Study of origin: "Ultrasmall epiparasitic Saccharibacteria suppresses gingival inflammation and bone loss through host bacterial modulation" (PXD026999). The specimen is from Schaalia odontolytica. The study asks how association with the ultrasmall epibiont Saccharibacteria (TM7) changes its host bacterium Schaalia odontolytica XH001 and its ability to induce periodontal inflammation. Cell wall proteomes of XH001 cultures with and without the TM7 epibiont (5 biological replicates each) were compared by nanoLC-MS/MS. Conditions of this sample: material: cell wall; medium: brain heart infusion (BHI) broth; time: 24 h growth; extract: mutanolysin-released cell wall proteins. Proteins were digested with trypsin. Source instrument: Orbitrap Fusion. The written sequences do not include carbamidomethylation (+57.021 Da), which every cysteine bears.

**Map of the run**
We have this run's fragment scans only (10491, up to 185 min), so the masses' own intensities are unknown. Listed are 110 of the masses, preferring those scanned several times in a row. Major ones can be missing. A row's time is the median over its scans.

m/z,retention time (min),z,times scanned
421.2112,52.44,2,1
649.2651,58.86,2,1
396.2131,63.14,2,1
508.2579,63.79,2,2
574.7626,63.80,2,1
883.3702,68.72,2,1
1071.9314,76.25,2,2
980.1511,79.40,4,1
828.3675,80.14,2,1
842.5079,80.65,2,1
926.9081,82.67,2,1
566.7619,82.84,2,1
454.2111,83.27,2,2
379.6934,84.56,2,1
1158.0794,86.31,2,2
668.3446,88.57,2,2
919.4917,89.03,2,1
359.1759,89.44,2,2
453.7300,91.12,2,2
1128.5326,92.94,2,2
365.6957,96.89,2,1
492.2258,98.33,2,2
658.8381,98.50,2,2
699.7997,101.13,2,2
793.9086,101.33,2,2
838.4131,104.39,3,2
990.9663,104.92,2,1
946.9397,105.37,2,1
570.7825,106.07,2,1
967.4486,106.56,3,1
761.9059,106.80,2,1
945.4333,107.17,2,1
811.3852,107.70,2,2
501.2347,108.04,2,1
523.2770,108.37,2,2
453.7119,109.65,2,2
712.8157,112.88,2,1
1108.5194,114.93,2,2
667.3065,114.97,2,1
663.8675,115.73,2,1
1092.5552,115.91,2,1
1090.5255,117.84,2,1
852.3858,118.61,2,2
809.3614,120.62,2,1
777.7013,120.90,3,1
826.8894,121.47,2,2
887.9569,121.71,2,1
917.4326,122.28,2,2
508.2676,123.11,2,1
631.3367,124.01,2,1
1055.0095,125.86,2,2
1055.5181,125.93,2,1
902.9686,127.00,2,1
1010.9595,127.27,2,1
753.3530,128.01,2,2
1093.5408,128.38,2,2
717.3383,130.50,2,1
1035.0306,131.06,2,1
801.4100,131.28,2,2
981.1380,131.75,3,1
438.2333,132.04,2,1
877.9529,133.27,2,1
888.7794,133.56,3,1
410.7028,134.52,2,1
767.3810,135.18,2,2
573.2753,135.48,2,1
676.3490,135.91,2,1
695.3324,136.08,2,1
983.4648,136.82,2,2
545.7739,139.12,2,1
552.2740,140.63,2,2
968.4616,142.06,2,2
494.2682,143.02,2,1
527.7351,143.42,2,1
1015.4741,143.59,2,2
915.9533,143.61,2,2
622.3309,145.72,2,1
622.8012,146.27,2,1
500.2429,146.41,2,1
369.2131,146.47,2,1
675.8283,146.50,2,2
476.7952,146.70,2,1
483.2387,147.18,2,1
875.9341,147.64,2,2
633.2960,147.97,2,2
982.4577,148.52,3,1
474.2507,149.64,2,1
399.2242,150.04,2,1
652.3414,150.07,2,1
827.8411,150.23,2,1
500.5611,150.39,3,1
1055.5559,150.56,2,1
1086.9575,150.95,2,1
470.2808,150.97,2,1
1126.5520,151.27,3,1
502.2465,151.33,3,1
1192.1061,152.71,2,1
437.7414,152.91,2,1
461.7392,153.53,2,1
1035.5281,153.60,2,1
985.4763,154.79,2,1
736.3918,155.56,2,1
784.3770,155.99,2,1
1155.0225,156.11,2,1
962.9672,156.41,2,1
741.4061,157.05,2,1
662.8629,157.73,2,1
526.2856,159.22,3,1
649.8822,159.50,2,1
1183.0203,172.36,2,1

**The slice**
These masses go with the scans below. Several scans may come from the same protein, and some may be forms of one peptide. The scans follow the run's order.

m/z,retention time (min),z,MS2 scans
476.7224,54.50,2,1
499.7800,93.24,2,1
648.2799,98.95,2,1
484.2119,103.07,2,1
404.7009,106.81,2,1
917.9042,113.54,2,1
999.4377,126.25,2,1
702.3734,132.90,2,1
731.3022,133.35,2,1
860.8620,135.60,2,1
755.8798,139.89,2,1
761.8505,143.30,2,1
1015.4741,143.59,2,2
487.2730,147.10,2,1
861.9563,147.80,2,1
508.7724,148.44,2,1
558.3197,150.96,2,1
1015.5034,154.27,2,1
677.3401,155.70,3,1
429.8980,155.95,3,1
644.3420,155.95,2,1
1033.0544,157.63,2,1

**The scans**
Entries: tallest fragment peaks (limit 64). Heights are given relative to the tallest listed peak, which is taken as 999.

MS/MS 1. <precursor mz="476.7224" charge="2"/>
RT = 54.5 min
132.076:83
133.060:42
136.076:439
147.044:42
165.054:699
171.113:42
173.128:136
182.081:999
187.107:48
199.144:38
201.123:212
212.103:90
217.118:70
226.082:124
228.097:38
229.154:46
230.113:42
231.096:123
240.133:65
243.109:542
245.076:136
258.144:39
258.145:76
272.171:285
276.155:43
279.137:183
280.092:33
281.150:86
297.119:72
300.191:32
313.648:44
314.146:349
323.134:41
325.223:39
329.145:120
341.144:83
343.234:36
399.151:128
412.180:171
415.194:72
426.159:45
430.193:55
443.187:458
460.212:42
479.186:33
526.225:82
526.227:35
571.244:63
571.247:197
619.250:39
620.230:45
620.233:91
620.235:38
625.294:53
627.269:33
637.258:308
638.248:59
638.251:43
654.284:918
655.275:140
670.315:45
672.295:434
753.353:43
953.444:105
Sequence: NQAEQTVY [0.99]
Protein: Chaperone protein DnaK (dnaK, A0A0V8RYB4)
Interpreted peaks: 136.076 -> Y immonium, 173.128 -> internal TV-CO, 182.081 -> y1, 201.123 -> internal TV, 212.103 -> internal QT-H2O, 226.082 -> b2-NH3, 230.113 -> internal QT, 243.109 -> b2, 281.150 -> y2, 297.119 -> b3-NH3, 314.146 -> b3, 329.145 -> internal QAE, 415.194 -> a4, 426.159 -> b4-NH3, 430.193 -> internal AEQT, 443.187 -> b4, 571.247 -> b5, 654.284 -> b6-H2O, 672.295 -> b6, 753.353 -> b7-H2O

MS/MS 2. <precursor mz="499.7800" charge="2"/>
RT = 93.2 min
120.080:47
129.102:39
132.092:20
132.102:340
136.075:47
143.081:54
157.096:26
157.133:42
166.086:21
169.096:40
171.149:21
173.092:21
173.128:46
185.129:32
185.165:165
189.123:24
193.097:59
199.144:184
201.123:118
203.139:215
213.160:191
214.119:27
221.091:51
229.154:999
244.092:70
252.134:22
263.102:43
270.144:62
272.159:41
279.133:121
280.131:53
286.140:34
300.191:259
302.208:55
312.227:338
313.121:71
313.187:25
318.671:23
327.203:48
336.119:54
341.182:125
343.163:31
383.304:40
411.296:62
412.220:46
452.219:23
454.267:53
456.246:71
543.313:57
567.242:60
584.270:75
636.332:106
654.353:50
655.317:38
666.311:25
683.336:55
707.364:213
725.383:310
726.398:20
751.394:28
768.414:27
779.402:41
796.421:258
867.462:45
Sequence: IVNEPTAAAL [0.99]
Protein: Chaperone protein DnaK (dnaK, A0A0V8RYB4)
Interpreted peaks: 132.102 -> y1, 185.129 -> y2-H2O, 185.165 -> a2, 203.139 -> y2, 213.160 -> b2, 214.119 -> internal AAA, 252.134 -> internal PTA-H2O, 270.144 -> internal PTA, 327.203 -> b3, 341.182 -> internal PTAA, 343.163 -> internal VNE, 412.220 -> internal PTAAA, 456.246 -> b4, 543.313 -> y6, 636.332 -> b6-H2O, 725.383 -> b7, 796.421 -> b8, 867.462 -> b9

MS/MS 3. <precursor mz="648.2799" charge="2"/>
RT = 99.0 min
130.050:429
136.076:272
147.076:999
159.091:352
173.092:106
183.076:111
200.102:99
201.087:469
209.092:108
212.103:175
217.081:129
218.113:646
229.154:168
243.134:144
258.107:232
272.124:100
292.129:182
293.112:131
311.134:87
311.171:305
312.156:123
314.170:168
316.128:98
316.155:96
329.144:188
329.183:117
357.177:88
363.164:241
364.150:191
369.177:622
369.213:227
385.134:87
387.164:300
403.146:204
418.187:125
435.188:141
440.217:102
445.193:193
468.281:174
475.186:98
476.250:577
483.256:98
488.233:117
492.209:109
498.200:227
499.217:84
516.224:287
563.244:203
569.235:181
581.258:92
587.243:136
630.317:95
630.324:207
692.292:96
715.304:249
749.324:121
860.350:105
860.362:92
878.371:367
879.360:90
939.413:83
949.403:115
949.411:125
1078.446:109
Sequence: EAWEAQYAEAQ [0.99]
Protein: Small ribosomal subunit protein bS1 (rpsA, A0A0V8RR48)
Interpreted peaks: 130.050 -> y1-NH3, 136.076 -> Y immonium, 147.076 -> y1, 159.091 -> W immonium, 173.092 -> a2, 183.076 -> b2-H2O, 200.102 -> y2-H2O, 201.087 -> b2, 218.113 -> y2, 272.124 -> internal AEA, 292.129 -> internal QY, 316.128 -> internal WE, 329.144 -> y3-H2O, 363.164 -> internal AQY, 364.150 -> internal YAE, 387.164 -> b3, 435.188 -> internal YAEA, 492.209 -> internal EAQY, 498.200 -> b4-H2O, 563.244 -> y5-H2O, 569.235 -> b5-H2O, 581.258 -> y5, 587.243 -> b5, 692.292 -> y6-NH3, 715.304 -> b6, 860.362 -> b7-H2O, 878.371 -> b7, 949.403 -> b8, 1078.446 -> b9

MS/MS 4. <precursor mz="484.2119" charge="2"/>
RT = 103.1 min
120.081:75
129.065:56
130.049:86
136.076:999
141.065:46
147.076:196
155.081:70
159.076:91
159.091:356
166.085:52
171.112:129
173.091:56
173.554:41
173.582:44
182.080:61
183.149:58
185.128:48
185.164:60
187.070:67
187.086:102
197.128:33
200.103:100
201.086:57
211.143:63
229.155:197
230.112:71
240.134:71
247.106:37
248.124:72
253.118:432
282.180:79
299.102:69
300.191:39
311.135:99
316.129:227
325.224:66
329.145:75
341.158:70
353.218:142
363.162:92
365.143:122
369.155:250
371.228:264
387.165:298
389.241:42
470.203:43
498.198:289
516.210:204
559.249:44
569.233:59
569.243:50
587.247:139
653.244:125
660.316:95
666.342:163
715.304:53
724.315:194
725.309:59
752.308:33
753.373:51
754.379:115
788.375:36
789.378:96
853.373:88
Against scan 3, this peptide measures about 328.14 Da lighter. Recurring here: scan 3's b2, b3, b5 and b6. Moved by the same mass: that scan's y5 to 253.118 (y2 here).
Sequence: EAWEAQYA [0.95]
Protein: Small ribosomal subunit protein bS1 (rpsA, A0A0V8RR48)
Interpreted peaks: 136.076 -> Y immonium, 159.091 -> W immonium, 173.091 -> a2, 200.103 -> internal AQ, 201.086 -> b2, 253.118 -> y2, 311.135 -> internal EAQ-H2O, 316.129 -> internal WE, 329.145 -> internal EAQ, 369.155 -> b3-H2O, 387.165 -> b3, 498.198 -> b4-H2O, 516.210 -> b4, 559.249 -> a5, 569.233 -> b5-H2O, 587.247 -> b5, 715.304 -> b6

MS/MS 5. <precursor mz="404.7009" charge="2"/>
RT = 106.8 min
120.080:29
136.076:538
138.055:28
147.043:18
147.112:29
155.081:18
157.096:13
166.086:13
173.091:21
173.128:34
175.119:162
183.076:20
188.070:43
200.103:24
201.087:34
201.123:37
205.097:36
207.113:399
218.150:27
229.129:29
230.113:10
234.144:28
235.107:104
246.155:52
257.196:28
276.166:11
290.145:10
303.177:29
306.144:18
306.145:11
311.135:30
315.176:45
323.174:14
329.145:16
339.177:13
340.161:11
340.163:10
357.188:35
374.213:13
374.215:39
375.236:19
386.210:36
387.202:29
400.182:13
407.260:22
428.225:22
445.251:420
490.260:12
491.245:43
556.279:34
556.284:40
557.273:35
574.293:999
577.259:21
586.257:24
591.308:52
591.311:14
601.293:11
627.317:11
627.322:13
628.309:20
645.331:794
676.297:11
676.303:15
Sequence: YAEAQAR [0.99]
Protein: Small ribosomal subunit protein bS1 (rpsA, A0A0V8RR48)
Interpreted peaks: 136.076 -> Y immonium, 173.091 -> internal AE-CO, 175.119 -> y1, 183.076 -> internal AE-H2O, 200.103 -> internal AQ, 201.087 -> internal AE, 207.113 -> a2, 229.129 -> y2-NH3, 235.107 -> b2, 246.155 -> y2, 311.135 -> internal EAQ-H2O, 329.145 -> internal EAQ, 357.188 -> y3-NH3, 374.215 -> y3, 400.182 -> internal AEAQ, 428.225 -> y4-NH3, 445.251 -> y4, 556.284 -> y5-H2O, 557.273 -> y5-NH3, 574.293 -> y5, 627.322 -> y6-H2O, 628.309 -> y6-NH3, 645.331 -> y6

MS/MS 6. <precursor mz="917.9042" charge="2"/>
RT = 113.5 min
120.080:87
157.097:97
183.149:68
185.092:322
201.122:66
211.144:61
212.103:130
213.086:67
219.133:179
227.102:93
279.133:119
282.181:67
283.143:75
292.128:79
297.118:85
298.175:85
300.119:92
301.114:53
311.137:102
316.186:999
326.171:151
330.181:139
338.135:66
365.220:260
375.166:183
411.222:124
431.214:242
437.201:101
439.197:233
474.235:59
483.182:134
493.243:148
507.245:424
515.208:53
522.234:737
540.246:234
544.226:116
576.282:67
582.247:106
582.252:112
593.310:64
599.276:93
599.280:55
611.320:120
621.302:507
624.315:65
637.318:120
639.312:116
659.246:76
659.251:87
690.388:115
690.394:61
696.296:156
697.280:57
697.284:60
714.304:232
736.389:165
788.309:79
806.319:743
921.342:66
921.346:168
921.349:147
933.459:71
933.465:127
Sequence: QANEGVDPTSEEFDPSL [0.90]
Protein: Small ribosomal subunit protein bS1 (rpsA, A0A0V8RR48)
Interpreted peaks: 120.080 -> F immonium, 201.122 -> y2-H2O, 219.133 -> y2, 297.118 -> b3-NH3, 298.175 -> y3-H2O, 300.119 -> internal DPS, 301.114 -> internal NEG, 316.186 -> y3, 431.214 -> y4, 483.182 -> b5-NH3, 544.226 -> internal PTSEE, 582.252 -> b6-NH3, 599.280 -> b6, 696.296 -> b7-H2O, 697.280 -> b7-NH3, 714.304 -> b7

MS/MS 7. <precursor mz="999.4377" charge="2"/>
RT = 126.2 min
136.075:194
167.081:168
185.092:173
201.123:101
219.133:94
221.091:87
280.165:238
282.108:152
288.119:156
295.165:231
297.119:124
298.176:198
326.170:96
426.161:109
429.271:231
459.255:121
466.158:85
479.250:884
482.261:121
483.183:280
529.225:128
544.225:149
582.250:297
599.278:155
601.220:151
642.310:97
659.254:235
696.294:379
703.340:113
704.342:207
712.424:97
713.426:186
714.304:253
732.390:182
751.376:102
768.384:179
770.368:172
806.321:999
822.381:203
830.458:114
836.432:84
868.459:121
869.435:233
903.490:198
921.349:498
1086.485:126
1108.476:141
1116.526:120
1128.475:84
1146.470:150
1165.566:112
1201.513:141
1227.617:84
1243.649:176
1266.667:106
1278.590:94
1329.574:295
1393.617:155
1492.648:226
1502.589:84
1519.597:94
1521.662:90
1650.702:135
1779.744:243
Compared with scan 6, this peptide measures about 163.07 Da heavier. Shared peaks include scan 6's b6 and b7. Moved by the same mass: scan 6's y3 to 479.250 (y4 here).
Sequence: QANEGVDPTSEEFDPSLY [0.90]
Protein: Small ribosomal subunit protein bS1 (rpsA, A0A0V8RR48)
Interpreted peaks: 136.075 -> Y immonium, 280.165 -> internal PSL-H2O, 295.165 -> y2, 297.119 -> b3-NH3, 298.176 -> internal PSL, 426.161 -> b4-NH3, 479.250 -> y4, 483.183 -> b5-NH3, 544.225 -> internal PTSEE, 582.250 -> b6-NH3, 599.278 -> b6, 696.294 -> b7-H2O, 714.304 -> b7, 1128.475 -> b11, 1502.589 -> b14-NH3

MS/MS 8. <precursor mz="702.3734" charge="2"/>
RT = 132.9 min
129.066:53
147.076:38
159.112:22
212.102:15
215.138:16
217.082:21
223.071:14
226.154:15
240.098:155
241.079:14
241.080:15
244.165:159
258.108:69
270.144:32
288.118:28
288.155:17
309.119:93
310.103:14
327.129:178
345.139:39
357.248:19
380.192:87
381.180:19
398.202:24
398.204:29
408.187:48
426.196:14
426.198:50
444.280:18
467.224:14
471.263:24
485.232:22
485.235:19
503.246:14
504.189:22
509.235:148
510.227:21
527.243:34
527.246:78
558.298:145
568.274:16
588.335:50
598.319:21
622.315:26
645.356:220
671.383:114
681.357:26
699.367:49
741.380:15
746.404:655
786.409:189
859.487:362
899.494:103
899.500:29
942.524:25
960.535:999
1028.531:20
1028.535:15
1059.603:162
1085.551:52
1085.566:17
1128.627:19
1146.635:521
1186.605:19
Sequence: EQSVTITGGSSLPK [0.99]
Protein: Chaperone protein DnaK (dnaK, A0A0V8RYB4)
Interpreted peaks: 215.138 -> internal TI, 226.154 -> y2-H2O, 240.098 -> b2-H2O, 241.080 -> b2-NH3, 244.165 -> y2, 258.108 -> b2, 270.144 -> internal SVT-H2O, 288.155 -> internal SVT, 327.129 -> b3-H2O, 345.139 -> b3, 357.248 -> y3, 426.198 -> b4-H2O, 444.280 -> y4, 527.246 -> b5-H2O, 588.335 -> y6, 645.356 -> y7, 741.380 -> b7-H2O, 746.404 -> y8, 859.487 -> y9, 942.524 -> y10-H2O, 960.535 -> y10, 1059.603 -> y11, 1128.627 -> y12-H2O, 1146.635 -> y12

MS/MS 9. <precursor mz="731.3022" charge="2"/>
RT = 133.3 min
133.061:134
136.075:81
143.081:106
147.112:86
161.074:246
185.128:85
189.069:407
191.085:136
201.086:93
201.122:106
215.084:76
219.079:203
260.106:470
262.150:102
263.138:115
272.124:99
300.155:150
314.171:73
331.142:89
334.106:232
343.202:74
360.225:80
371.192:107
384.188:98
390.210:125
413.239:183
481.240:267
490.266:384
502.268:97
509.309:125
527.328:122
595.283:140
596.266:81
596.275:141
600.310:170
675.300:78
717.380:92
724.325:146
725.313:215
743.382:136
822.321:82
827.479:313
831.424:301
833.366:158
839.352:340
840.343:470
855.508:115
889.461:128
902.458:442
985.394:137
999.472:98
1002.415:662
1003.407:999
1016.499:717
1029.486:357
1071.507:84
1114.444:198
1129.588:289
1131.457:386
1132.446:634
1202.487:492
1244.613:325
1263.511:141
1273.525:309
Sequence: GMAAEYDENGNYK [0.99]
Protein: Small ribosomal subunit protein bS1 (rpsA, A0A0V8RR48)
Interpreted peaks: 136.075 -> Y immonium, 147.112 -> y1, 161.074 -> a2, 189.069 -> b2, 260.106 -> b3, 272.124 -> internal AAE, 331.142 -> b4, 481.240 -> y4, 595.283 -> y5, 724.325 -> y6, 822.321 -> y7-NH3, 839.352 -> y7, 985.394 -> y8-NH3, 1002.415 -> y8, 1131.457 -> y9, 1202.487 -> y10, 1273.525 -> y11

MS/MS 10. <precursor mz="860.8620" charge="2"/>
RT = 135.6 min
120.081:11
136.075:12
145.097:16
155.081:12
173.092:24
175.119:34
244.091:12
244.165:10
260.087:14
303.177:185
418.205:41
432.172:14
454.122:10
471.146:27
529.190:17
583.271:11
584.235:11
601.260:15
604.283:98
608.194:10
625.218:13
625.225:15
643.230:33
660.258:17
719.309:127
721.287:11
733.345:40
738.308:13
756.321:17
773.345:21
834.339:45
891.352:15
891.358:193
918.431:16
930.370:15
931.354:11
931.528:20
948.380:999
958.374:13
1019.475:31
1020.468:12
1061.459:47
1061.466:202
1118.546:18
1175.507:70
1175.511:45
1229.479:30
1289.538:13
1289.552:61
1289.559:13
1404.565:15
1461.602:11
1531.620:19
Sequence: ATSGDNNLGGDDWDQR [0.99]
Protein: Chaperone protein DnaK (dnaK, A0A0V8RYB4)
Interpreted peaks: 145.097 -> a2, 155.081 -> b2-H2O, 173.092 -> b2, 175.119 -> y1, 244.091 -> internal DQ, 260.087 -> internal SGD, 303.177 -> y2, 418.205 -> y3, 432.172 -> b5, 529.190 -> b6-NH3, 604.283 -> y4, 643.230 -> b7-NH3, 660.258 -> b7, 719.309 -> y5, 756.321 -> b8-NH3, 773.345 -> b8, 834.339 -> y6, 891.358 -> y7, 930.370 -> y8-H2O, 931.354 -> y8-NH3, 948.380 -> y8, 1061.466 -> y9, 1175.507 -> y10, 1289.552 -> y11, 1404.565 -> y12, 1461.602 -> y13

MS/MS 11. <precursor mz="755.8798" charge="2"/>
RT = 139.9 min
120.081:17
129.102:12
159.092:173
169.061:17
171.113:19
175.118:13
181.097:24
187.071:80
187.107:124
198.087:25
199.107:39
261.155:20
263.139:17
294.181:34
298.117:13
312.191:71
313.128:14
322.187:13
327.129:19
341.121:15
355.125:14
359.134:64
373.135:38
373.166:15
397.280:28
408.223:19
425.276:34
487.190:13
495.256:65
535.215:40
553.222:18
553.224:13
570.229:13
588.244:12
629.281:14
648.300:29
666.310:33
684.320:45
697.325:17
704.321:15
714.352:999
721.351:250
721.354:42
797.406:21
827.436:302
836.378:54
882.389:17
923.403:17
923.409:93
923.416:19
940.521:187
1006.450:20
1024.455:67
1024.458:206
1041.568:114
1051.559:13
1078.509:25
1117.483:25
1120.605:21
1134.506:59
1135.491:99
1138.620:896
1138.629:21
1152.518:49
Sequence: EGGEPTIIPNAEGAR [0.99]
Protein: Chaperone protein DnaK (dnaK, A0A0V8RYB4)
Interpreted peaks: 169.061 -> b2-H2O, 171.113 -> internal PT-CO, 175.118 -> y1, 181.097 -> internal PT-H2O, 187.071 -> b2, 199.107 -> internal PT, 294.181 -> internal PTI-H2O, 312.191 -> internal PTI, 355.125 -> b4-H2O, 373.135 -> b4, 425.276 -> internal PTII, 553.224 -> b6-H2O, 666.310 -> b7-H2O, 684.320 -> b7, 697.325 -> y7-NH3, 714.352 -> y7, 797.406 -> b8, 827.436 -> y8, 940.521 -> y9, 1041.568 -> y10, 1120.605 -> y11-H2O, 1138.620 -> y11

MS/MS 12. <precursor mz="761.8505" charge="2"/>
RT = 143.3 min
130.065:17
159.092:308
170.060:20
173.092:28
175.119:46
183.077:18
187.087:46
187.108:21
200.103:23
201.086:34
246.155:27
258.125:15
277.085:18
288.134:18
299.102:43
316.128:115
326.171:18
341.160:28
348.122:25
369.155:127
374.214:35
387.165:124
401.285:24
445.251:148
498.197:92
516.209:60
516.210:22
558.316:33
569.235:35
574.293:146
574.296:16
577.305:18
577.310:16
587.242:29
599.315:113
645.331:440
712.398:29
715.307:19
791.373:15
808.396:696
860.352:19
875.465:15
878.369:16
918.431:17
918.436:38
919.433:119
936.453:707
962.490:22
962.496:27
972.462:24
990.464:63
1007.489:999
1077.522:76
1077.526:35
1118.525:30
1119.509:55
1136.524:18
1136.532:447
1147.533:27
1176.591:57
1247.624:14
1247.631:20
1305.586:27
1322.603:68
Compared with scan 3, the neutral mass is about 227.14 Da heavier. Shared peaks include scan 3's b2, b3, b5, b6 and b7. Shifted by that mass: that scan's y1 to 374.214 (y3 here), y2 to 445.251 (y4 here), y5 to 808.396 (y7 here).
Sequence: EAWEAQYAEAQAR [0.99]
Protein: Small ribosomal subunit protein bS1 (rpsA, A0A0V8RR48)
Interpreted peaks: 159.092 -> W immonium, 173.092 -> a2, 175.119 -> y1, 183.077 -> b2-H2O, 200.103 -> internal AQ, 201.086 -> b2, 246.155 -> y2, 258.125 -> internal AW, 288.134 -> internal WE-CO, 316.128 -> internal WE, 369.155 -> b3-H2O, 374.214 -> y3, 387.165 -> b3, 445.251 -> y4, 498.197 -> b4-H2O, 516.209 -> b4, 569.235 -> b5-H2O, 574.293 -> y5, 587.242 -> b5, 645.331 -> y6, 715.307 -> b6, 791.373 -> y7-NH3, 808.396 -> y7, 860.352 -> b7-H2O, 878.369 -> b7, 918.436 -> y8-H2O, 919.433 -> y8-NH3, 936.453 -> y8, 990.464 -> y9-NH3, 1007.489 -> y9, 1118.525 -> y10-H2O, 1119.509 -> y10-NH3, 1136.532 -> y10, 1305.586 -> y11-NH3, 1322.603 -> y11

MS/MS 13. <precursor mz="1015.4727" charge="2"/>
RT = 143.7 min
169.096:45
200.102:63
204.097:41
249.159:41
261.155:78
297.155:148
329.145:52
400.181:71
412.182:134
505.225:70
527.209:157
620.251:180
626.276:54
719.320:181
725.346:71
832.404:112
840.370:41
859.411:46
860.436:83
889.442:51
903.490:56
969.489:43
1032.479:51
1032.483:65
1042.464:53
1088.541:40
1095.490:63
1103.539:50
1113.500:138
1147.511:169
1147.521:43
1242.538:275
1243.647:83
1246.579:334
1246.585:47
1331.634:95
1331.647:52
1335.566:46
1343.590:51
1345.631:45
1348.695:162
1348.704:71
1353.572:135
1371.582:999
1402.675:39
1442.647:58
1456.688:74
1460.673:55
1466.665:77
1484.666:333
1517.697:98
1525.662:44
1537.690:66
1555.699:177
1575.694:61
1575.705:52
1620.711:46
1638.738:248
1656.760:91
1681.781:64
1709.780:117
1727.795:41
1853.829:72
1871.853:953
Sequence: SAPAQDDVVDAEIVDEDNK [0.90]
Protein: Chaperone protein DnaK (dnaK, A0A0V8RYB4)
Interpreted peaks: 261.155 -> y2, 297.155 -> internal PAQ, 412.182 -> internal PAQD, 505.225 -> y4, 527.209 -> internal PAQDD, 620.251 -> y5, 626.276 -> internal PAQDDV, 719.320 -> y6, 832.404 -> y7, 1032.483 -> y9, 1147.511 -> y10, 1246.579 -> y11, 1460.673 -> y13, 1575.705 -> y14, 1853.829 -> y17-H2O, 1871.853 -> y17

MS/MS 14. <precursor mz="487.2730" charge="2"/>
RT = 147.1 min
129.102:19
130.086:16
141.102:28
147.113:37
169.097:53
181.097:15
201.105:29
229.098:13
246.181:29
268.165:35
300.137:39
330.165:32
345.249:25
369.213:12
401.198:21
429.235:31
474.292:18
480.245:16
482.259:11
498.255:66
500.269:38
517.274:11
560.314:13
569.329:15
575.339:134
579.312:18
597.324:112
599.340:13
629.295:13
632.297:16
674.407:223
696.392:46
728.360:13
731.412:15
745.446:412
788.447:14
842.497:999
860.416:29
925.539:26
Sequence: MPAVTEVVK [0.99]
Protein: Chaperone protein DnaK (dnaK, A0A0V8RYB4)
Interpreted peaks: 129.102 -> y1-H2O, 130.086 -> y1-NH3, 141.102 -> internal PA-CO, 147.113 -> y1, 169.097 -> internal PA, 201.105 -> a2, 229.098 -> b2, 246.181 -> y2, 268.165 -> internal PAV, 300.137 -> b3, 330.165 -> internal VTE, 345.249 -> y3, 369.213 -> internal PAVT, 429.235 -> internal VTEV, 474.292 -> y4, 498.255 -> internal PAVTE, 575.339 -> y5, 597.324 -> internal PAVTEV, 629.295 -> b6, 674.407 -> y6, 728.360 -> b7, 745.446 -> y7, 842.497 -> y8

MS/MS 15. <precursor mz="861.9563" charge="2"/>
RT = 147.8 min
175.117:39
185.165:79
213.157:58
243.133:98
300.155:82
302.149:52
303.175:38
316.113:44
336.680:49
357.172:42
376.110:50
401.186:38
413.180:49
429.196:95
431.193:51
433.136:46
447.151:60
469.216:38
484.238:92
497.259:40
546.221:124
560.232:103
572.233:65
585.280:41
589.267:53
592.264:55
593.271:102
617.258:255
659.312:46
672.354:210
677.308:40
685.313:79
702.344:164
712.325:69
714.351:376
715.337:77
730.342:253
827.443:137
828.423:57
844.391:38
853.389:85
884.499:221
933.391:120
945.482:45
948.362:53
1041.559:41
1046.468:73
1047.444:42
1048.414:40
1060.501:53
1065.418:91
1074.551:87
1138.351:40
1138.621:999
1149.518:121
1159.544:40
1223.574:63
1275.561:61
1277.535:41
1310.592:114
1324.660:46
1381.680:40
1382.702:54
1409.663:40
Against scan 11, the neutral mass is about 212.15 Da heavier. Recurring here: scan 11's y1, y7, y8, y10 and y11. Shifted by that mass: that scan's b4 to 585.280 (b6 here).
Sequence: VLEGGEPTIIPNAEGAR [0.99]
Protein: Chaperone protein DnaK (dnaK, A0A0V8RYB4)
Interpreted peaks: 175.117 -> y1, 185.165 -> a2, 213.157 -> b2, 303.175 -> y3, 357.172 -> internal LEGG, 585.280 -> b6, 714.351 -> y7, 827.443 -> y8, 1041.559 -> y10, 1138.621 -> y11, 1324.660 -> y13, 1381.680 -> y14

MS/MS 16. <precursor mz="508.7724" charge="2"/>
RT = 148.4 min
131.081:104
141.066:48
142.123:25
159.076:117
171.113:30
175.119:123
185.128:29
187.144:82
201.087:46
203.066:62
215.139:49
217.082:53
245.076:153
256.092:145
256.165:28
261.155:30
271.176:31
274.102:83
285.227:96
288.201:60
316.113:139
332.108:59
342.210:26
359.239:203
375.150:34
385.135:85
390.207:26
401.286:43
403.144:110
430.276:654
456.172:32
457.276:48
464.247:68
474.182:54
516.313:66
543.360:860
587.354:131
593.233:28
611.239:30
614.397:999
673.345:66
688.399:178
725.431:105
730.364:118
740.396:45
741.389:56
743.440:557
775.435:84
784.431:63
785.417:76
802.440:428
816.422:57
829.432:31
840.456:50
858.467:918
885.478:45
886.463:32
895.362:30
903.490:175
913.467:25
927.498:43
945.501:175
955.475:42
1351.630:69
Sequence: ASDEALAALR [0.99]
Protein: Small ribosomal subunit protein bS1 (rpsA, A0A0V8RR48)
Interpreted peaks: 131.081 -> a2, 141.066 -> b2-H2O, 159.076 -> b2, 175.119 -> y1, 185.128 -> internal AL, 201.087 -> internal EA, 203.066 -> internal SD, 217.082 -> internal DE-CO, 245.076 -> internal DE, 256.092 -> b3-H2O, 256.165 -> internal ALA, 271.176 -> y2-NH3, 274.102 -> b3, 288.201 -> y2, 316.113 -> internal DEA, 332.108 -> internal SDE, 342.210 -> y3-NH3, 359.239 -> y3, 375.150 -> a4, 385.135 -> b4-H2O, 403.144 -> b4, 430.276 -> y4, 456.172 -> b5-H2O, 464.247 -> y9-H2O²⁺, 474.182 -> b5, 543.360 -> y5, 614.397 -> y6, 725.431 -> y7-H2O, 743.440 -> y7, 840.456 -> y8-H2O, 858.467 -> y8, 945.501 -> y9

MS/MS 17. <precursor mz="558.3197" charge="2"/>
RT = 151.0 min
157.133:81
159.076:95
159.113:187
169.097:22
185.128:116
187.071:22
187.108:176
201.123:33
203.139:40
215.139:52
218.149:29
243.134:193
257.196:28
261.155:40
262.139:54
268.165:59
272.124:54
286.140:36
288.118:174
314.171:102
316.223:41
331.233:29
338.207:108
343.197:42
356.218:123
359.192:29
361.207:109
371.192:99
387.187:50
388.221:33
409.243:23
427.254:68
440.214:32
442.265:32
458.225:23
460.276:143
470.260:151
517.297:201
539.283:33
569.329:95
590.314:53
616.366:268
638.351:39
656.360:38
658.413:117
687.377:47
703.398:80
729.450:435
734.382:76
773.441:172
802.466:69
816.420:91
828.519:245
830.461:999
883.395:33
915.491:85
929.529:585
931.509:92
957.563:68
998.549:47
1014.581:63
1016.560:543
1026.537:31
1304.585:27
Sequence: TGEVLVGEIAK [0.99]
Protein: Chaperone protein DnaK (dnaK, A0A0V8RYB4)
Interpreted peaks: 159.076 -> b2, 201.123 -> y2-NH3, 218.149 -> y2, 286.140 -> internal GEV, 288.118 -> b3, 314.171 -> internal EIA, 331.233 -> y3, 359.192 -> a4, 371.192 -> internal GEIA, 387.187 -> b4, 442.265 -> y4-H2O, 460.276 -> y4, 517.297 -> y5, 616.366 -> y6, 638.351 -> b7-H2O, 656.360 -> b7, 729.450 -> y7, 828.519 -> y8, 957.563 -> y9, 1014.581 -> y10
Likely also present: VSVGDVVVVDK (2+), giving 187.108 -> b2, 262.139 -> y2, 343.197 -> b4, 361.207 -> y3, 458.225 -> b5, 658.413 -> y6, 773.441 -> y7, 830.461 -> y8, 929.529 -> y9, 1016.560 -> y10

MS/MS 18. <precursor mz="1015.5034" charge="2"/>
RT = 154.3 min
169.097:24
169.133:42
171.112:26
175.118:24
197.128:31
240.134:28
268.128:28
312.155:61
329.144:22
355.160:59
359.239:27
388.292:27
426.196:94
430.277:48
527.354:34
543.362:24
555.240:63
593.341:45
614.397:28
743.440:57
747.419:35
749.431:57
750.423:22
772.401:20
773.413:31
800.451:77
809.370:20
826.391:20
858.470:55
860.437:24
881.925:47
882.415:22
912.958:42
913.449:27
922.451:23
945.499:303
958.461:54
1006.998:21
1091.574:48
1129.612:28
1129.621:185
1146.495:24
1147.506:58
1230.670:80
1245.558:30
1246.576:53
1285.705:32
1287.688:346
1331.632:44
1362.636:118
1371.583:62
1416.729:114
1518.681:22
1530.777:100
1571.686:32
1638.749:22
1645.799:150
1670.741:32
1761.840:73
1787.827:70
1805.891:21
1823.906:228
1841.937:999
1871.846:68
Relative to scan 16, the neutral mass is about 1013.46 Da heavier. Recurring here: scan 16's y1, y3, y4, y5, y6, y7, y8 and y9.
Sequence: STPVDNEGTLASDEALAALR [0.99]
Protein: Small ribosomal subunit protein bS1 (rpsA, A0A0V8RR48)
Interpreted peaks: 169.133 -> internal PV-CO, 175.118 -> y1, 197.128 -> internal PV, 268.128 -> b3-H2O, 312.155 -> internal PVD, 329.144 -> internal VDN, 359.239 -> y3, 426.196 -> internal PVDN, 430.277 -> y4, 543.362 -> y5, 555.240 -> internal PVDNE, 614.397 -> y6, 743.440 -> y7, 858.470 -> y8, 912.958 -> y18-NH3²⁺, 945.499 -> y9, 1006.998 -> prec-NH3²⁺, 1129.621 -> y11, 1230.670 -> y12, 1287.688 -> y13, 1416.729 -> y14, 1530.777 -> y15, 1645.799 -> y16, 1823.906 -> y18-H2O, 1841.937 -> y18

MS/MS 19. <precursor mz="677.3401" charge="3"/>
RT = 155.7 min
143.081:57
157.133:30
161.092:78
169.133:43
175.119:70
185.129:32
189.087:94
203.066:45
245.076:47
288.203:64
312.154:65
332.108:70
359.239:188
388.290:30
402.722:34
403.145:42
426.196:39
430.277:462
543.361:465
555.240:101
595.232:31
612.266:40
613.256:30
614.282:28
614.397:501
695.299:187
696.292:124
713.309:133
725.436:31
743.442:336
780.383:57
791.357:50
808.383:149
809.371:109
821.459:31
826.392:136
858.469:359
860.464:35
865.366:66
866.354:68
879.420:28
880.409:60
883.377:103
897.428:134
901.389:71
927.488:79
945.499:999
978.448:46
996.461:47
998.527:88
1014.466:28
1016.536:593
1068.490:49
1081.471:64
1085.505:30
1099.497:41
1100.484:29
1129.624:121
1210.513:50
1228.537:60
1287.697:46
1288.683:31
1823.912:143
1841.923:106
The same neutral mass as scan 18, at another charge. The peaks in common include that scan's y5, y6, y7, y8, y9, y11, y13 and y18.
Sequence: STPVDNEGTLASDEALAALR [0.99]
Protein: Small ribosomal subunit protein bS1 (rpsA, A0A0V8RR48)
Interpreted peaks: 143.081 -> internal AA, 157.133 -> internal LA-CO, 161.092 -> a2, 175.119 -> y1, 185.129 -> internal LA, 189.087 -> b2, 203.066 -> internal SD, 245.076 -> internal DE, 288.203 -> y2, 312.154 -> internal PVD, 332.108 -> internal SDE, 359.239 -> y3, 403.145 -> internal ASDE, 426.196 -> internal PVDN, 430.277 -> y4, 543.361 -> y5, 555.240 -> internal PVDNE, 612.266 -> internal PVDNEG, 614.282 -> b6, 614.397 -> y6, 725.436 -> y7-H2O, 743.442 -> y7, 858.469 -> y8, 883.377 -> b9-H2O, 901.389 -> b9, 927.488 -> y9-H2O, 945.499 -> y9, 996.461 -> b10-H2O, 998.527 -> y10-H2O, 1014.466 -> b10, 1016.536 -> y10, 1068.490 -> b11-NH3, 1085.505 -> b11, 1129.624 -> y11, 1287.697 -> y13, 1823.912 -> y18-H2O, 1841.923 -> y18

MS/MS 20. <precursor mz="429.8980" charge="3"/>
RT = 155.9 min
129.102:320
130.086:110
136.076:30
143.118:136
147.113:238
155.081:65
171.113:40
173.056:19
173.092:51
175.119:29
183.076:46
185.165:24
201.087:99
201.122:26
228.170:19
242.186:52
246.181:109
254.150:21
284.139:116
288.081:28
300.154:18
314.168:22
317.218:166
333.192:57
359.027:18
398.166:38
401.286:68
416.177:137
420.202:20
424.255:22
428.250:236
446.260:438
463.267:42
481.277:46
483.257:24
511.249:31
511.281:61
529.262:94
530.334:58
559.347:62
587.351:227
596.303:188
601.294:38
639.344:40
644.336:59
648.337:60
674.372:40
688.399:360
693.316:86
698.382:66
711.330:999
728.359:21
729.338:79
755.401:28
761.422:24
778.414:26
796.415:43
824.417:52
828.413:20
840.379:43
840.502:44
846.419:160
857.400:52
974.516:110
Sequence: EALKGDDIEAVK [0.99]
Protein: Chaperone protein DnaK (dnaK, A0A0V8RYB4)
Interpreted peaks: 129.102 -> y1-H2O, 130.086 -> y1-NH3, 143.118 -> internal AV-CO, 147.113 -> y1, 171.113 -> internal AV, 173.056 -> internal GD, 173.092 -> a2, 183.076 -> b2-H2O, 201.087 -> b2, 228.170 -> y2-H2O, 242.186 -> internal LK, 246.181 -> y2, 288.081 -> internal GDD, 300.154 -> internal EAV, 314.168 -> b3, 317.218 -> y3, 416.177 -> internal KGDD, 424.255 -> b4-H2O, 428.250 -> y4-H2O, 446.260 -> y4, 481.277 -> b5-H2O, 559.347 -> y5, 596.303 -> b6-H2O, 674.372 -> y6, 711.330 -> b7-H2O, 729.338 -> b7, 824.417 -> b8-H2O, 828.413 -> y8-H2O, 846.419 -> y8, 974.516 -> y9

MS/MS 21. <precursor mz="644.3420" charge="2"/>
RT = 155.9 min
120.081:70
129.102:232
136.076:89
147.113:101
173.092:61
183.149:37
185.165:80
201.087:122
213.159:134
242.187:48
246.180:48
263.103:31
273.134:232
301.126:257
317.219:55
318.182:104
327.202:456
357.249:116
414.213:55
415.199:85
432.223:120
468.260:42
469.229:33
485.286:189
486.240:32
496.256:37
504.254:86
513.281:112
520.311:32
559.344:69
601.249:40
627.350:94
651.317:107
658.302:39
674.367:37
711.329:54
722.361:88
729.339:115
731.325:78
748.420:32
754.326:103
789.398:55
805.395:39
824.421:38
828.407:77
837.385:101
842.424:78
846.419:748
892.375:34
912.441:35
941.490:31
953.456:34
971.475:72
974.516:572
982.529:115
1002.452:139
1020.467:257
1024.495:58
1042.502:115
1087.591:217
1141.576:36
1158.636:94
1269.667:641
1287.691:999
The same neutral mass as scan 20, in a different charge state and at about the same time. The peaks in common include scan 20's b7, y1, y2, y3, y5, y6, y8 and y9.
Sequence: EALKGDDIEAVK [0.99]
Protein: Chaperone protein DnaK (dnaK, A0A0V8RYB4)
Interpreted peaks: 129.102 -> y1-H2O, 147.113 -> y1, 173.092 -> a2, 201.087 -> b2, 246.180 -> y2, 317.219 -> y3, 415.199 -> y8-NH3²⁺, 486.240 -> b9²⁺, 559.344 -> y5, 674.367 -> y6, 711.329 -> b7-H2O, 729.339 -> b7, 789.398 -> y7, 824.421 -> b8-H2O, 828.407 -> y8-H2O, 842.424 -> b8, 846.419 -> y8, 953.456 -> b9-H2O, 971.475 -> b9, 974.516 -> y9, 1024.495 -> b10-H2O, 1042.502 -> b10, 1087.591 -> y10, 1141.576 -> b11, 1158.636 -> y11

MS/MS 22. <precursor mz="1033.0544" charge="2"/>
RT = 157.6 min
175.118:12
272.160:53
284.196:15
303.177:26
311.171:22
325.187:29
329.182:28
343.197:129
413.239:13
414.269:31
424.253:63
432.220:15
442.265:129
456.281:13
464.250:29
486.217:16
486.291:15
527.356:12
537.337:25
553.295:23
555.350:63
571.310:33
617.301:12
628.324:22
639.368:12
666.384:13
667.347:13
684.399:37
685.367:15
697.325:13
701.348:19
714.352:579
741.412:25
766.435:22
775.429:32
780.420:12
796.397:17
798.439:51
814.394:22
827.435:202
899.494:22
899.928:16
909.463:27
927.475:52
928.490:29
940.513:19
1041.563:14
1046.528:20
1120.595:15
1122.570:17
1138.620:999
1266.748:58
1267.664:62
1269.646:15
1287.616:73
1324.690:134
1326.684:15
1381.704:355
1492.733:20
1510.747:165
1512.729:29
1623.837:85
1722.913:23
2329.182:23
Compared with scan 15, the neutral mass is about 342.20 Da heavier. Recurring here: that scan's y1, y3, y7, y8, y10, y11 and y14. Moved by the same mass: scan 15's b2 to 555.350 (b6 here), b6 to 927.475 (b10 here).
Sequence: SAIAVLEGGEPTIIPNAEGAR [0.99]
Protein: Chaperone protein DnaK (dnaK, A0A0V8RYB4)
Interpreted peaks: 175.118 -> y1, 272.160 -> b3, 284.196 -> internal IAV, 303.177 -> y3, 325.187 -> b4-H2O, 343.197 -> b4, 413.239 -> internal AVLE, 414.269 -> a5, 424.253 -> b5-H2O, 432.220 -> y4, 442.265 -> b5, 527.356 -> a6, 537.337 -> b6-H2O, 555.350 -> b6, 617.301 -> y6, 666.384 -> b7-H2O, 684.399 -> b7, 697.325 -> y7-NH3, 714.352 -> y7, 741.412 -> b8, 780.420 -> b9-H2O, 798.439 -> b9, 827.435 -> y8, 909.463 -> b10-H2O, 927.475 -> b10, 940.513 -> y9, 1041.563 -> y10, 1120.595 -> y11-H2O, 1138.620 -> y11, 1267.664 -> y12, 1324.690 -> y13, 1381.704 -> y14, 1492.733 -> y15-H2O, 1510.747 -> y15, 1623.837 -> y16, 1722.913 -> y17

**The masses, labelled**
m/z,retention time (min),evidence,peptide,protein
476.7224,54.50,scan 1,NQAEQTVY,dnaK
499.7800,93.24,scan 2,IVNEPTAAAL,dnaK
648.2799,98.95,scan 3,EAWEAQYAEAQ,rpsA
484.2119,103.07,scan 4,EAWEAQYA,rpsA
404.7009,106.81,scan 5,YAEAQAR,rpsA
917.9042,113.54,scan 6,QANEGVDPTSEEFDPSL,rpsA
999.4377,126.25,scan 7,QANEGVDPTSEEFDPSLY,rpsA
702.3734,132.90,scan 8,EQSVTITGGSSLPK,dnaK
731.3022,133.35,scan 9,GMAAEYDENGNYK,rpsA
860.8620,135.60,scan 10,ATSGDNNLGGDDWDQR,dnaK
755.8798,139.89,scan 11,EGGEPTIIPNAEGAR,dnaK
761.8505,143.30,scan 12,EAWEAQYAEAQAR,rpsA
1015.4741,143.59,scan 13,SAPAQDDVVDAEIVDEDNK,dnaK
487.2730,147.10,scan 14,MPAVTEVVK,dnaK
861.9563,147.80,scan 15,VLEGGEPTIIPNAEGAR,dnaK
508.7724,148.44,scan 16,ASDEALAALR,rpsA
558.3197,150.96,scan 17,TGEVLVGEIAK,dnaK
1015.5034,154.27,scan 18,STPVDNEGTLASDEALAALR,rpsA
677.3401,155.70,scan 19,STPVDNEGTLASDEALAALR,rpsA
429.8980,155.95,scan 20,EALKGDDIEAVK,dnaK
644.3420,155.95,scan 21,EALKGDDIEAVK,dnaK
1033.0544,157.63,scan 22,SAIAVLEGGEPTIIPNAEGAR,dnaK

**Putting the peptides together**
- Scans 1, 2, 8, 10, 11, 13, 14, 15, 17, 20, 21 and 22: 11 peptides of Chaperone protein DnaK (dnaK, A0A0V8RYB4). These scans cover residues 14-34, 45-55, 144-153, 197-212, 323-331, 474-487, 515-522, 552-563 and 593-611 of its 611 residues.
- Scans 3, 4, 5, 6, 7, 9, 12, 16, 18 and 19: 9 peptides of Small ribosomal subunit protein bS1 (rpsA, A0A0V8RR48). These scans cover residues 361-391, 412-424 and 453-472 of its 478 residues.